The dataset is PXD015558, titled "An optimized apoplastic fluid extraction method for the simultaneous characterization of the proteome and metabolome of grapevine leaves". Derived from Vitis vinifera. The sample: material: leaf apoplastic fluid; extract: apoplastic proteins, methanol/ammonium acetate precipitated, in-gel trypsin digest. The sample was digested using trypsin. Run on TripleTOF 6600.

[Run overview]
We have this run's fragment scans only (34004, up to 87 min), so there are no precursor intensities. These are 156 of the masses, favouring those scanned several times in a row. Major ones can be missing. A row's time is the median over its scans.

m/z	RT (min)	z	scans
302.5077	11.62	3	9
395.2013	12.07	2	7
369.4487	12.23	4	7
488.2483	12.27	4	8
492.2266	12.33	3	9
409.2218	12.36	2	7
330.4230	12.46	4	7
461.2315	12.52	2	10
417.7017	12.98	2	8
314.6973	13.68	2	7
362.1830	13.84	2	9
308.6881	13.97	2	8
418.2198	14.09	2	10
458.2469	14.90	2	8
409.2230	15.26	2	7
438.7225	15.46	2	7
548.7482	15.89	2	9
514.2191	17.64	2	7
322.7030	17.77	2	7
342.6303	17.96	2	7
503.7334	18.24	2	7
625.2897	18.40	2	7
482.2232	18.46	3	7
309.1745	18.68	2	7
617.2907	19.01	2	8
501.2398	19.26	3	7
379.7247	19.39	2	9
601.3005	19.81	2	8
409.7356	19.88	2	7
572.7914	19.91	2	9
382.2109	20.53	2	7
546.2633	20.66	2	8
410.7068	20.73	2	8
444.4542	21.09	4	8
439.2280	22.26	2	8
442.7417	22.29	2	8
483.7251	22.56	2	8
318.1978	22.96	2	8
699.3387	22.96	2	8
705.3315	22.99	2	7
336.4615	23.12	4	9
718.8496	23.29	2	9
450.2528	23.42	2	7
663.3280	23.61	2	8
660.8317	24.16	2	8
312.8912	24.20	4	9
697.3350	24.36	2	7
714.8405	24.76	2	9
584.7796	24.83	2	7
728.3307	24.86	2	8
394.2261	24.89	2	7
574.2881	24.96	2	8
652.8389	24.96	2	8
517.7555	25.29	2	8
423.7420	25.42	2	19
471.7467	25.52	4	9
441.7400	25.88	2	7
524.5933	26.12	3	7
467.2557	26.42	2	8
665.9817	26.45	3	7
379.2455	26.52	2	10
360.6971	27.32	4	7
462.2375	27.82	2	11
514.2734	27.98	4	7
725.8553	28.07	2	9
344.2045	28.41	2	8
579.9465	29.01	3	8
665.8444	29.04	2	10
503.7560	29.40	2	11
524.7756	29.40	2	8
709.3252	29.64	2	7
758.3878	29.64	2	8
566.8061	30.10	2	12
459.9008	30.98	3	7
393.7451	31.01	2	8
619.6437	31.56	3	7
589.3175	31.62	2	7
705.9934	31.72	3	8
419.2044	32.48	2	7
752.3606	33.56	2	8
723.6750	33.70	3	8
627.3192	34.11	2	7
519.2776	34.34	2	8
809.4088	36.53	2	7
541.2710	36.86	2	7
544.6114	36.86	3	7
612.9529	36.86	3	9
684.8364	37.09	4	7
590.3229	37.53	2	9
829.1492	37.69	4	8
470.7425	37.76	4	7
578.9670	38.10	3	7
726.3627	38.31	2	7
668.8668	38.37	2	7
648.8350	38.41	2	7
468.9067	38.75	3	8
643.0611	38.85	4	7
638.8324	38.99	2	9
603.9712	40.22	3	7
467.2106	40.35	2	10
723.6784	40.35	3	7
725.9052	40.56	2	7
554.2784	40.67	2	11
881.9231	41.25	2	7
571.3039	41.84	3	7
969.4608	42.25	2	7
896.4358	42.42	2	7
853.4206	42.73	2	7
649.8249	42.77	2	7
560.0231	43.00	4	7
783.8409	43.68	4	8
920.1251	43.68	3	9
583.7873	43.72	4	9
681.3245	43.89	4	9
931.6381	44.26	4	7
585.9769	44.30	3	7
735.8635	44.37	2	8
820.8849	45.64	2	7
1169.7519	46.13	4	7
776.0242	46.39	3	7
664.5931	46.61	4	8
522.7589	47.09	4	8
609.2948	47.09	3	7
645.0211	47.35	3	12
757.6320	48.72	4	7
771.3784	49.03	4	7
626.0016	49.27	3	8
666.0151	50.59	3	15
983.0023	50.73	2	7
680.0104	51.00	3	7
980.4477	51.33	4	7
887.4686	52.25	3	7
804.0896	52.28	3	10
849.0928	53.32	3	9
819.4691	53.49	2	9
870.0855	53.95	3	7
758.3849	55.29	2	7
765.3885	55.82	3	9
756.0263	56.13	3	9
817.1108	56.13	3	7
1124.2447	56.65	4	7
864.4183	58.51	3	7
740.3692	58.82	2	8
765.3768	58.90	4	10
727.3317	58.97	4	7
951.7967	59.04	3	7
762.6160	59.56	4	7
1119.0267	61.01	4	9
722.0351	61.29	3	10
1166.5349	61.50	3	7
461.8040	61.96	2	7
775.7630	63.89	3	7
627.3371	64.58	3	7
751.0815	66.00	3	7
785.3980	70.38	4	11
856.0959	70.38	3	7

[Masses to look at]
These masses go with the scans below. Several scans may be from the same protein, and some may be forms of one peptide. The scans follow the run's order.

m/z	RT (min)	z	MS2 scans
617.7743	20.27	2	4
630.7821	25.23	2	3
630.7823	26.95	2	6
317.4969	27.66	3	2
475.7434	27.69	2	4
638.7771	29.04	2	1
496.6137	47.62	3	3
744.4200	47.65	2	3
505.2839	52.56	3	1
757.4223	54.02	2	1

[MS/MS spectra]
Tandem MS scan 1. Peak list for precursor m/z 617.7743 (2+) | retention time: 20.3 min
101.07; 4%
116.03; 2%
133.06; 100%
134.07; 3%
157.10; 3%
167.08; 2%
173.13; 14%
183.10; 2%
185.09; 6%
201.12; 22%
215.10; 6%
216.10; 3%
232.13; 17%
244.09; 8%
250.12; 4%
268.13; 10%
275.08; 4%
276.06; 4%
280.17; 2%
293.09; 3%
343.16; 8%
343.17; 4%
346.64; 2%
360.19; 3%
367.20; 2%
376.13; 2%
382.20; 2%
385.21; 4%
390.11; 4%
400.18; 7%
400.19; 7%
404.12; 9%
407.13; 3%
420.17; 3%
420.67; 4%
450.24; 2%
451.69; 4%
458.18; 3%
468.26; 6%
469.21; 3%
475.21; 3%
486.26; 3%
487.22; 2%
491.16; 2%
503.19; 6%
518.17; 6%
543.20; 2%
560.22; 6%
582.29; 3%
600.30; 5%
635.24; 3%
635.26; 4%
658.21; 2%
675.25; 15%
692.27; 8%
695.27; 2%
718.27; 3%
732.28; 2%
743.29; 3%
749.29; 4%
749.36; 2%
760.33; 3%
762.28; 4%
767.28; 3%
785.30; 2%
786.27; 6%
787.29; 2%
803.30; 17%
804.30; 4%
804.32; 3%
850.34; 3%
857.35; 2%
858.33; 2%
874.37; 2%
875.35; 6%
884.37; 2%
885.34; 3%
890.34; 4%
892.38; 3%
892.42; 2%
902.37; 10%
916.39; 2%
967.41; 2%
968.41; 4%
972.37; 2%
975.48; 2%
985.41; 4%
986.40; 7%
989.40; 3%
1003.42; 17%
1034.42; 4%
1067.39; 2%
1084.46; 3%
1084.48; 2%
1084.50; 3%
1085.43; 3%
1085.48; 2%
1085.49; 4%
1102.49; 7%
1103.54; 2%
ID: ISPSTNC[Carbamidomethyl]DQVN 99%
Source protein: Non-specific lipid-transfer protein (VitviT2T_011917, A0ABY9CDW9)
Fragment assignments: 101.07: imm Q; 133.06: y1; 157.10: int(SP-CO); 167.08: int(SP-H2O); 173.13: a2; 185.09: int(SP); 201.12: b2; 215.10: y2-NH3; 216.10: int(TN); 232.13: y2; 244.09: int(DQ); 275.08: int(NC[Carbamidomethyl]); 280.17: b3-H2O; 343.16: y3-NH3; 360.19: y3; 367.20: b4-H2O; 376.13: int(TNC[Carbamidomethyl]); 385.21: b4; 390.11: int(NC[Carbamidomethyl]D); 400.18: int(PSTN); 404.12: int(C[Carbamidomethyl]DQ); 458.18: y4-NH3; 475.21: y4; 486.26: b5; 491.16: int(TNC[Carbamidomethyl]D); 503.19: int(C[Carbamidomethyl]DQV); 518.17: int(NC[Carbamidomethyl]DQ); 560.22: int(PSTNC[Carbamidomethyl]); 582.29: b6-H2O; 600.30: b6; 635.24: y5; 675.25: int(PSTNC[Carbamidomethyl]D); 732.28: y6-NH3; 743.29: b7-NH3; 749.29: y6; 760.33: b7; 850.34: y7; 857.35: b8-H2O; 858.33: b8-NH3; 875.35: b8; 985.41: b9-H2O; 986.40: b9-NH3; 1003.42: b9; 1034.42: y9; 1084.48: b10-H2O; 1085.48: b10-NH3; 1102.49: b10

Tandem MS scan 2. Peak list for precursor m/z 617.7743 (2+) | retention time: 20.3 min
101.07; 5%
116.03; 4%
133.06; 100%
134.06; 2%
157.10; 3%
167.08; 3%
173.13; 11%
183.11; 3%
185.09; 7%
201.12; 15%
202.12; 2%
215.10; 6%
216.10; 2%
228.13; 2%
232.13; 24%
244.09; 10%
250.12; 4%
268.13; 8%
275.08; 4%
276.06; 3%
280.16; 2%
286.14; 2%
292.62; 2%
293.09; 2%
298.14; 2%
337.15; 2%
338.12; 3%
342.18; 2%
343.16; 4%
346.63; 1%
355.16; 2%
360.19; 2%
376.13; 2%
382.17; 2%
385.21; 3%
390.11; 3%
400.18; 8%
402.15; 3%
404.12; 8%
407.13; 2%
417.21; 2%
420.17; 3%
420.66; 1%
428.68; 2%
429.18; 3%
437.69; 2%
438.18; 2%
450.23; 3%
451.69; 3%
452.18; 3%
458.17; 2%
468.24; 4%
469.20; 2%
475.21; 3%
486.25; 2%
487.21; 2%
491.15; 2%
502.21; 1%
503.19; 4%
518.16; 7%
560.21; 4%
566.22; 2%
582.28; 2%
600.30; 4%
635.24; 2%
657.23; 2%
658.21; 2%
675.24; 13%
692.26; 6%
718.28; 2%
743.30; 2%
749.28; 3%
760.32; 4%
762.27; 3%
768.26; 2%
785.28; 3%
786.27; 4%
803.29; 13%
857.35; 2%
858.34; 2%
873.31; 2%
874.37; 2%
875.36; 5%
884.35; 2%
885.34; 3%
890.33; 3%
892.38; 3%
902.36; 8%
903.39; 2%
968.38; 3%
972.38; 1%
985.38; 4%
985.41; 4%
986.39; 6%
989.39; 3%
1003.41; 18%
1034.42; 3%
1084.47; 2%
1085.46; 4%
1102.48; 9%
Same precursor as scan 1 and at about the same time. The peaks in common include that scan's b9, b10, y1, y2, y3, y5, y6 and y9.
ID: ISPSTNC[Carbamidomethyl]DQVN 99%
Source protein: Non-specific lipid-transfer protein (VitviT2T_011917, A0ABY9CDW9)
Fragment assignments: 101.07: imm Q; 116.03: y1-NH3; 133.06: y1; 134.06: y1 isotope; 157.10: int(SP-CO); 167.08: int(SP-H2O); 173.13: a2; 183.11: b2-H2O; 185.09: int(SP); 201.12: b2; 202.12: b2 isotope; 215.10: y2-NH3; 216.10: int(TN); 228.13: int(QV); 232.13: y2; 244.09: int(DQ); 268.13: int(PST-H2O); 275.08: int(NC[Carbamidomethyl]); 276.06: int(C[Carbamidomethyl]D); 280.16: b3-H2O; 286.14: int(PST); 342.18: y3-H2O; 343.16: y3-NH3; 360.19: y3; 376.13: int(TNC[Carbamidomethyl]); 385.21: b4; 390.11: int(NC[Carbamidomethyl]D); 400.18: int(PSTN); 404.12: int(C[Carbamidomethyl]DQ); 468.24: b5-H2O; 486.25: b5; 491.15: int(TNC[Carbamidomethyl]D); 503.19: int(C[Carbamidomethyl]DQV); 518.16: int(NC[Carbamidomethyl]DQ); 560.21: int(PSTNC[Carbamidomethyl]); 582.28: b6-H2O; 600.30: b6; 635.24: y5; 675.24: int(PSTNC[Carbamidomethyl]D); 743.30: b7-NH3; 749.28: y6; 760.32: b7; 857.35: b8-H2O; 875.36: b8; 985.41: b9-H2O; 986.39: b9-NH3; 1003.41: b9; 1034.42: y9; 1084.47: b10-H2O; 1085.46: b10-NH3; 1102.48: b10

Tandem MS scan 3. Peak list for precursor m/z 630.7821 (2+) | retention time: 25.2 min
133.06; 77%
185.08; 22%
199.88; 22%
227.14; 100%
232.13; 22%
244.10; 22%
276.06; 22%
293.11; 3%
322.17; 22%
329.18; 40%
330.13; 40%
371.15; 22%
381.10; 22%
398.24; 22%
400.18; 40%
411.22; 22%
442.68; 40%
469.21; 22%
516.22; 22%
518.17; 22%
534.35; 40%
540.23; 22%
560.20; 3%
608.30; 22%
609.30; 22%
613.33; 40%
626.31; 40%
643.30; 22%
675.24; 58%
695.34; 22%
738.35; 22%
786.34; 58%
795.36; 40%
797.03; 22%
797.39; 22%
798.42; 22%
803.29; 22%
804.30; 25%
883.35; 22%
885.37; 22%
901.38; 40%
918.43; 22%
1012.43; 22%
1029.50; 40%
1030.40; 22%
Against scan 1, the neutral mass is about 26.02 Da heavier. The peaks in common include scan 1's y1 and y2. Shifted by that mass: scan 1's b2 to 227.14, b4 to 411.22, b6 to 626.31, b7 to 786.34, b8 to 901.38.
ID: [Delta:H(2)C(2)]-ISPSTNC[Carbamidomethyl]DQVN 85%; alternatively something unlisted 15%
Source protein: Non-specific lipid-transfer protein (VitviT2T_011917, A0ABY9CDW9)
Fragment assignments: 133.06: y1; 227.14: b2; 232.13: y2; 400.18: int(PSTN); 411.22: b4; 518.17: int(NC[Carbamidomethyl]DQ); 608.30: b6-H2O; 609.30: b6-NH3; 626.31: b6; 675.24: int(PSTNC[Carbamidomethyl]D); 786.34: b7; 883.35: b8-H2O; 901.38: b8; 1012.43: b9-NH3

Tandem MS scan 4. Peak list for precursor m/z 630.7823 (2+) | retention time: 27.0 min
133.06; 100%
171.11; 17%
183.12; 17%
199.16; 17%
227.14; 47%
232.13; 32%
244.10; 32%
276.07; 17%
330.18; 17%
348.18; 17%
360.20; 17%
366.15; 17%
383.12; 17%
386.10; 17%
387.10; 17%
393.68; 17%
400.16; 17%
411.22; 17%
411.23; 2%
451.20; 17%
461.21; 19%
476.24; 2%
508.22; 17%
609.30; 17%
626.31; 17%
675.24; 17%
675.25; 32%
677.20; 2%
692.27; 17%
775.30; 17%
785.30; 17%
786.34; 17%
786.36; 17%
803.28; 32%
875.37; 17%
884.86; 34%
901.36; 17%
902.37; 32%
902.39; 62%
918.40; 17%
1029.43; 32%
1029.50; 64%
The same precursor as scan 3, but 2 min later. Recurring here: scan 3's b2, b4, b6, b7, b8, y1 and y2.
ID: [Delta:H(2)C(2)]-ISPSTNC[Carbamidomethyl]DQVN 85%; alternatively something unlisted 15%
Source protein: Non-specific lipid-transfer protein (VitviT2T_011917, A0ABY9CDW9)
Fragment assignments: 133.06: y1; 227.14: b2; 232.13: y2; 360.20: y3; 411.22: b4; 609.30: b6-NH3; 626.31: b6; 675.24: int(PSTNC[Carbamidomethyl]D); 786.34: b7; 901.36: b8; 1029.43: b9

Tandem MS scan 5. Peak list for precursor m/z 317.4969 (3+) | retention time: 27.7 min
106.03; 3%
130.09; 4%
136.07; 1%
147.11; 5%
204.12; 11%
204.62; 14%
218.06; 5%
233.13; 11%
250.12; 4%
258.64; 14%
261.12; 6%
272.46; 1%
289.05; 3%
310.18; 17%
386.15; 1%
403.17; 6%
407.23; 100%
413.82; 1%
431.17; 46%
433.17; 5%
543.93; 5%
ID: C[Carbamidomethyl]GVNIPYK 99%
Source protein: Non-specific lipid-transfer protein (VitviT2T_011917, A0ABY9CDW9)
Fragment assignments: 130.09: y1-NH3; 147.11: y1; 204.12: y3^2+; 218.06: b2; 233.13: int(PY-CO); 261.12: int(PY); 310.18: y2; 403.17: a4; 407.23: y3; 431.17: b4

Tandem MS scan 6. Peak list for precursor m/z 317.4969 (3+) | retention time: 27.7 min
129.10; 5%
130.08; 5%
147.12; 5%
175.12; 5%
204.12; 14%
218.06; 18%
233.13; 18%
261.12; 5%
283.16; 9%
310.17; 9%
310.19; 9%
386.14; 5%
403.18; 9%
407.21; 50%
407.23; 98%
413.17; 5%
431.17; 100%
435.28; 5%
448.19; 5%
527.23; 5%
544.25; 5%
The same precursor as scan 5 and at about the same time. The peaks in common include that scan's b2, b4, y1, y2, y3 and y3^2+.
ID: C[Carbamidomethyl]GVNIPYK 98%
Source protein: Non-specific lipid-transfer protein (VitviT2T_011917, A0ABY9CDW9)
Fragment assignments: 129.10: y1-H2O; 130.08: y1-NH3; 147.12: y1; 204.12: y3^2+; 218.06: b2; 233.13: int(PY-CO); 261.12: int(PY); 310.17: y2; 403.18: a4; 407.23: y3; 413.17: b4-H2O; 431.17: b4; 527.23: b5-NH3; 544.25: b5

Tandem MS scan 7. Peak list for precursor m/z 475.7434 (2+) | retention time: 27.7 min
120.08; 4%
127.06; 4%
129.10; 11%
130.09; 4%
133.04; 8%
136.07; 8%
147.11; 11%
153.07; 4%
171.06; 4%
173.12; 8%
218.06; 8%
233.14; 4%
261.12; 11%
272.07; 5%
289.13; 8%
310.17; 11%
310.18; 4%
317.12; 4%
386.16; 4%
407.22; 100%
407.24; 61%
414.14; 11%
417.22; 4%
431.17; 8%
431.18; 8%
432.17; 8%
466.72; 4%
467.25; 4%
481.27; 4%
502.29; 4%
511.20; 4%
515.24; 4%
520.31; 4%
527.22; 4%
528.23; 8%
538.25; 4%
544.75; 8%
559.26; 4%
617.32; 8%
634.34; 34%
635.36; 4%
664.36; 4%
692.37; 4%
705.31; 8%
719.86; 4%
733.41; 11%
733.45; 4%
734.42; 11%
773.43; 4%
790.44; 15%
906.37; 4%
Same neutral mass as scan 5, in a different charge state and at about the same time. The peaks in common include scan 5's b2, b4, y1, y2 and y3.
ID: C[Carbamidomethyl]GVNIPYK 99%
Source protein: Non-specific lipid-transfer protein (VitviT2T_011917, A0ABY9CDW9)
Fragment assignments: 129.10: y1-H2O; 130.09: y1-NH3; 133.04: a1; 136.07: imm Y; 147.11: y1; 218.06: b2; 261.12: int(PY); 289.13: a3; 310.17: y2; 317.12: b3; 407.22: y3; 414.14: b4-NH3; 431.17: b4; 502.29: y4-H2O; 520.31: y4; 527.22: b5-NH3; 617.32: y5-NH3; 634.34: y5; 733.41: y6; 790.44: y7

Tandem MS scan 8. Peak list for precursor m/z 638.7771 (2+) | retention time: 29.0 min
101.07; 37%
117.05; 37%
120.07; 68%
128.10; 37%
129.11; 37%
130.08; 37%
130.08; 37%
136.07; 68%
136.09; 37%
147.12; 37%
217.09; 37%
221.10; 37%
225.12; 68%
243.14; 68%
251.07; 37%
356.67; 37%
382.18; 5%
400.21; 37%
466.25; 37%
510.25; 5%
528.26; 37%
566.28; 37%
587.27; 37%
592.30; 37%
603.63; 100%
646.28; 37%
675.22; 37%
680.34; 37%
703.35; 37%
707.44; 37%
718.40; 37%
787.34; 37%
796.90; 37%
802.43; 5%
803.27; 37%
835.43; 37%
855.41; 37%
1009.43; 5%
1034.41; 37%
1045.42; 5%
ID: [Acetyl]-ISPSTNC[Carbamidomethyl]DQVN 35%; alternatively something unlisted 65%
Source protein: Non-specific lipid-transfer protein (VitviT2T_011917, A0ABY9CDW9), if the peptide is right
Fragment assignments: 101.07: imm Q; 128.10: a1; 225.12: b2-H2O; 243.14: b2; 510.25: b5-H2O; 528.26: b5; 1034.41: y9; 1045.42: b9

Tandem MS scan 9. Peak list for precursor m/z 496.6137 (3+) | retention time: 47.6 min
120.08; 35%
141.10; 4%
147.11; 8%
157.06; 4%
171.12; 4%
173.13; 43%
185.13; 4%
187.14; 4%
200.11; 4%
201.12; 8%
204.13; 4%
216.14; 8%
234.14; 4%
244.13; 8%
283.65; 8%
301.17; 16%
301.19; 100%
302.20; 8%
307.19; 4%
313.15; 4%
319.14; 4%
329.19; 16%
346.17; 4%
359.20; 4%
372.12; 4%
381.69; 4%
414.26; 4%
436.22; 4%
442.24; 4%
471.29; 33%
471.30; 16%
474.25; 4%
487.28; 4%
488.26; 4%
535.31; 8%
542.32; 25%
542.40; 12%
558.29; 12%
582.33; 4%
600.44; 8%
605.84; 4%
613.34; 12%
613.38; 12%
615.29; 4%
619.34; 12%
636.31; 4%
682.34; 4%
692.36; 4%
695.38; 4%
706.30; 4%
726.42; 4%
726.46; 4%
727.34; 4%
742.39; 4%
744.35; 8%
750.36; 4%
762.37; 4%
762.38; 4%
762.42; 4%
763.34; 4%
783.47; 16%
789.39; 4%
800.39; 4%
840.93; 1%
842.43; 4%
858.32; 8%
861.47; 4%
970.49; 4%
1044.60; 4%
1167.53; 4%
ID: SISGVNFGLAAGLPGK 99%
Source protein: Non-specific lipid-transfer protein (VitviT2T_011917, A0ABY9CDW9)
Fragment assignments: 120.08: imm F; 147.11: y1; 171.12: int(GL); 173.13: a2; 185.13: int(LA); 200.11: int(AAG); 201.12: b2; 204.13: y2; 244.13: int(SGV); 301.19: y3; 307.19: y7^2+; 319.14: int(NFG); 414.26: y4; 471.30: y5; 542.32: y6; 558.29: b6; 613.38: y7; 692.36: y15-NH3^2+; 726.46: y8; 744.35: b8-H2O; 762.38: b8; 783.47: y9; 1044.60: y11

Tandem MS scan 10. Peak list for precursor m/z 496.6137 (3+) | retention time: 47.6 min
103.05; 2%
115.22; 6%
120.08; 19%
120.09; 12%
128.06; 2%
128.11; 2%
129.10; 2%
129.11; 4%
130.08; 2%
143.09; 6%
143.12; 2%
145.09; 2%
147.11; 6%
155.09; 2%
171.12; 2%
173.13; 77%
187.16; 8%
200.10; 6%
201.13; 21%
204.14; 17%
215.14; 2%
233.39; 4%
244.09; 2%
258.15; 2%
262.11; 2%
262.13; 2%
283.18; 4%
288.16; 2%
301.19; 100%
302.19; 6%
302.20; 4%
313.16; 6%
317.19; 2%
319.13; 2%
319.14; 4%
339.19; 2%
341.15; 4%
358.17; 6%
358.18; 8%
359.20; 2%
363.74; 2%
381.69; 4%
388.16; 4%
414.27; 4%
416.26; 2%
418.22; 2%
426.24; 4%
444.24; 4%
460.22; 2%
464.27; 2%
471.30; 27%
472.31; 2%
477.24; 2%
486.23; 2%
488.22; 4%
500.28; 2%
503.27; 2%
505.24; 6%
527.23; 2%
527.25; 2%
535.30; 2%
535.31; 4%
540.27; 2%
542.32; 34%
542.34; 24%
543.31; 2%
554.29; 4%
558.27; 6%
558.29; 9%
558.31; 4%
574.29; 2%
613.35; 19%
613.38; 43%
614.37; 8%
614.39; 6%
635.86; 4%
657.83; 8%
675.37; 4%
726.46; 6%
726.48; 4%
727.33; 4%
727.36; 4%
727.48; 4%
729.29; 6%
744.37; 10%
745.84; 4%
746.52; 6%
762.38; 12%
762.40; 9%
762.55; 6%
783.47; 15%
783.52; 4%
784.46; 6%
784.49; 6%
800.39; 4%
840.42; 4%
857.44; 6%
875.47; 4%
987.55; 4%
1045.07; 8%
The same precursor as scan 9 and at about the same time. Recurring here: that scan's y1, y2, y3, y5, y6, y7, y8 and y9.
ID: SISGVNFGLAAGLPGK 99%
Source protein: Non-specific lipid-transfer protein (VitviT2T_011917, A0ABY9CDW9)
Fragment assignments: 120.08: imm F; 129.11: y1-H2O; 130.08: y1-NH3; 143.09: int(AA); 143.12: int(GL-CO); 147.11: y1; 171.12: int(GL); 173.13: a2; 200.10: int(AAG); 201.13: b2; 204.14: y2; 258.15: int(ISG); 283.18: y3-H2O; 288.16: b3; 301.19: y3; 302.19: y3 isotope; 319.14: int(NFG); 358.18: int(SGVN); 363.74: y8^2+; 414.27: y4; 416.26: a5; 426.24: b5-H2O; 444.24: b5; 471.30: y5; 540.27: b6-H2O; 542.32: y6; 558.29: b6; 613.38: y7; 635.86: y14-NH3^2+; 726.46: y8; 744.37: b8-H2O; 762.38: b8; 783.47: y9; 784.46: y9 isotope; 857.44: b9-H2O; 875.47: b9

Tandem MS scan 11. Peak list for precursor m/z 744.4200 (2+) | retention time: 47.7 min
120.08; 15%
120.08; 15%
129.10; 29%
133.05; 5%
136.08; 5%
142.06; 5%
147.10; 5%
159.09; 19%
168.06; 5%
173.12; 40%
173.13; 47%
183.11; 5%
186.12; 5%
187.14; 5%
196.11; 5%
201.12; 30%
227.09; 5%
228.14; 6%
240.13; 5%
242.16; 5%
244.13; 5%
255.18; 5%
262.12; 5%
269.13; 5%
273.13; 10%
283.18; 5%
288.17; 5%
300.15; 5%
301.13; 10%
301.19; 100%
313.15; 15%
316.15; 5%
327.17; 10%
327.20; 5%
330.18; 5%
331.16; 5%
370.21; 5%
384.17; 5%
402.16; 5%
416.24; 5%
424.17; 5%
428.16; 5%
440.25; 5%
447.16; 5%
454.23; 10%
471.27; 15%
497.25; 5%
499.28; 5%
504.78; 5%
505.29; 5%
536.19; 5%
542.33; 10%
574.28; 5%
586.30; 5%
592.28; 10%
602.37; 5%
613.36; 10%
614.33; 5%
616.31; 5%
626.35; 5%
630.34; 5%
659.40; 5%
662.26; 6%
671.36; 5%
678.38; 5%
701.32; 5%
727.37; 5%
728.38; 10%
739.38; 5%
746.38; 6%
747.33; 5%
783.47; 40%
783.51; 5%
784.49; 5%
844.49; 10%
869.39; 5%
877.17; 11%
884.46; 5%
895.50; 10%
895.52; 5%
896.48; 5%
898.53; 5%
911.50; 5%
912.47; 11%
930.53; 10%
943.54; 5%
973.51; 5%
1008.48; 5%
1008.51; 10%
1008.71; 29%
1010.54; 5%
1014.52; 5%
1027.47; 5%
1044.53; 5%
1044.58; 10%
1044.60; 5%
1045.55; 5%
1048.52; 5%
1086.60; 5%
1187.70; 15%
The same neutral mass as scan 9, in a different charge state and at about the same time. Shared peaks include that scan's b2, y3, y6, y9 and y11.
ID: SISGVNFGLAAGLPGK 99%
Source protein: Non-specific lipid-transfer protein (VitviT2T_011917, A0ABY9CDW9)
Fragment assignments: 129.10: y1-H2O; 173.13: a2; 183.11: b2-H2O; 186.12: y2-H2O; 201.12: b2; 244.13: int(SGV); 283.18: y3-H2O; 301.19: y3; 327.17: b4-H2O; 542.33: y6; 613.36: y7; 783.47: y9; 930.53: y10; 1044.58: y11

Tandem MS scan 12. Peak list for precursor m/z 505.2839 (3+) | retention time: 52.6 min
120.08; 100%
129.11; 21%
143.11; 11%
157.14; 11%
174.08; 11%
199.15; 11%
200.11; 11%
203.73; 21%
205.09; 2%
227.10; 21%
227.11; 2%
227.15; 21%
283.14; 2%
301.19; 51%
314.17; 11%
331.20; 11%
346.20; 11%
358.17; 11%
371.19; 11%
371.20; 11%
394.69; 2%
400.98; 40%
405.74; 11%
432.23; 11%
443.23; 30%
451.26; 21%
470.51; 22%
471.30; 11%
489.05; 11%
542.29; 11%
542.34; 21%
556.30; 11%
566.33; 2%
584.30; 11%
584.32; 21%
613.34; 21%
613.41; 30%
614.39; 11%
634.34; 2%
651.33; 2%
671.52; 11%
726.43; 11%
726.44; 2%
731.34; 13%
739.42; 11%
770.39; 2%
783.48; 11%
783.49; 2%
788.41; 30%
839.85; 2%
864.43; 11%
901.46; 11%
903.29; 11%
Against scan 11, the neutral mass is about 26.00 Da heavier. Shared peaks include scan 11's y3, y6 and y9.
ID: [Delta:H(2)C(2)]-SISGVNFGLAAGLPGK 85%; alternatively something unlisted 15%
Source protein: Non-specific lipid-transfer protein (VitviT2T_011917, A0ABY9CDW9)
Fragment assignments: 120.08: imm F; 199.15: a2; 200.11: int(AAG); 205.09: int(FG); 227.15: b2; 301.19: y3; 314.17: b3; 358.17: int(SGVN); 371.19: b4; 432.23: int(NFGL); 471.30: y5; 542.34: y6; 556.30: a6; 584.30: b6; 613.34: y7; 726.44: y8; 731.34: b7; 770.39: b8-H2O; 783.48: y9; 788.41: b8; 901.46: b9

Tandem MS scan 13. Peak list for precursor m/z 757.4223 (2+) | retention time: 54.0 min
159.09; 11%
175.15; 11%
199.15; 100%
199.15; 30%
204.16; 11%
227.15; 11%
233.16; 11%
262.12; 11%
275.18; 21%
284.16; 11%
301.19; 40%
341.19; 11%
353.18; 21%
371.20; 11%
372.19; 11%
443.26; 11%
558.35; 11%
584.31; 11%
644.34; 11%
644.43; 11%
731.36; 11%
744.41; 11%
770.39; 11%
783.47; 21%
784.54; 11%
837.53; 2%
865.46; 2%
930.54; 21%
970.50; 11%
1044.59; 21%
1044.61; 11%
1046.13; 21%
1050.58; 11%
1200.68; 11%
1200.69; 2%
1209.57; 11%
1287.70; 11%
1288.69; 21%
ID: [Delta:H(2)C(2)]-SISGVNFGLAAGLPGK 35%; alternatively something unlisted 65%
Source protein: Non-specific lipid-transfer protein (VitviT2T_011917, A0ABY9CDW9), if the peptide is right
Fragment assignments: 199.15: a2; 227.15: b2; 262.12: int(NF); 284.16: y3-NH3; 301.19: y3; 353.18: b4-H2O; 371.20: b4; 584.31: b6; 644.34: y14^2+; 731.36: b7; 770.39: b8-H2O; 783.47: y9; 930.54: y10; 1044.59: y11; 1200.68: y13; 1287.70: y14

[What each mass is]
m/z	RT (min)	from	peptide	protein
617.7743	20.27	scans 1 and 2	ISPSTNC[Carbamidomethyl]DQVN	Non-specific lipid-transfer protein (A0ABY9CDW9)
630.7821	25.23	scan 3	[Delta:H(2)C(2)]-ISPSTNC[Carbamidomethyl]DQVN	Non-specific lipid-transfer protein (A0ABY9CDW9)
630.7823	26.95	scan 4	[Delta:H(2)C(2)]-ISPSTNC[Carbamidomethyl]DQVN	Non-specific lipid-transfer protein (A0ABY9CDW9)
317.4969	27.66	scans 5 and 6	C[Carbamidomethyl]GVNIPYK	Non-specific lipid-transfer protein (A0ABY9CDW9)
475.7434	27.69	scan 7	C[Carbamidomethyl]GVNIPYK	Non-specific lipid-transfer protein (A0ABY9CDW9)
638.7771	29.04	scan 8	[Acetyl]-ISPSTNC[Carbamidomethyl]DQVN (only a guess)	Non-specific lipid-transfer protein (A0ABY9CDW9), if the peptide is right
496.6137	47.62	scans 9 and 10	SISGVNFGLAAGLPGK	Non-specific lipid-transfer protein (A0ABY9CDW9)
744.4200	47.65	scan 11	SISGVNFGLAAGLPGK	Non-specific lipid-transfer protein (A0ABY9CDW9)
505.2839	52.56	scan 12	[Delta:H(2)C(2)]-SISGVNFGLAAGLPGK	Non-specific lipid-transfer protein (A0ABY9CDW9)
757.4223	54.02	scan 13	[Delta:H(2)C(2)]-SISGVNFGLAAGLPGK (only a guess)	Non-specific lipid-transfer protein (A0ABY9CDW9), if the peptide is right

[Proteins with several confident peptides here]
- Scans 1, 2, 3, 4, 5, 6, 7, 9, 10, 11 and 12: 3 peptides of Non-specific lipid-transfer protein (VitviT2T_011917, A0ABY9CDW9). These scans cover residues 84-118 of its 118 residues. Scans 8 and 13 may belong here too.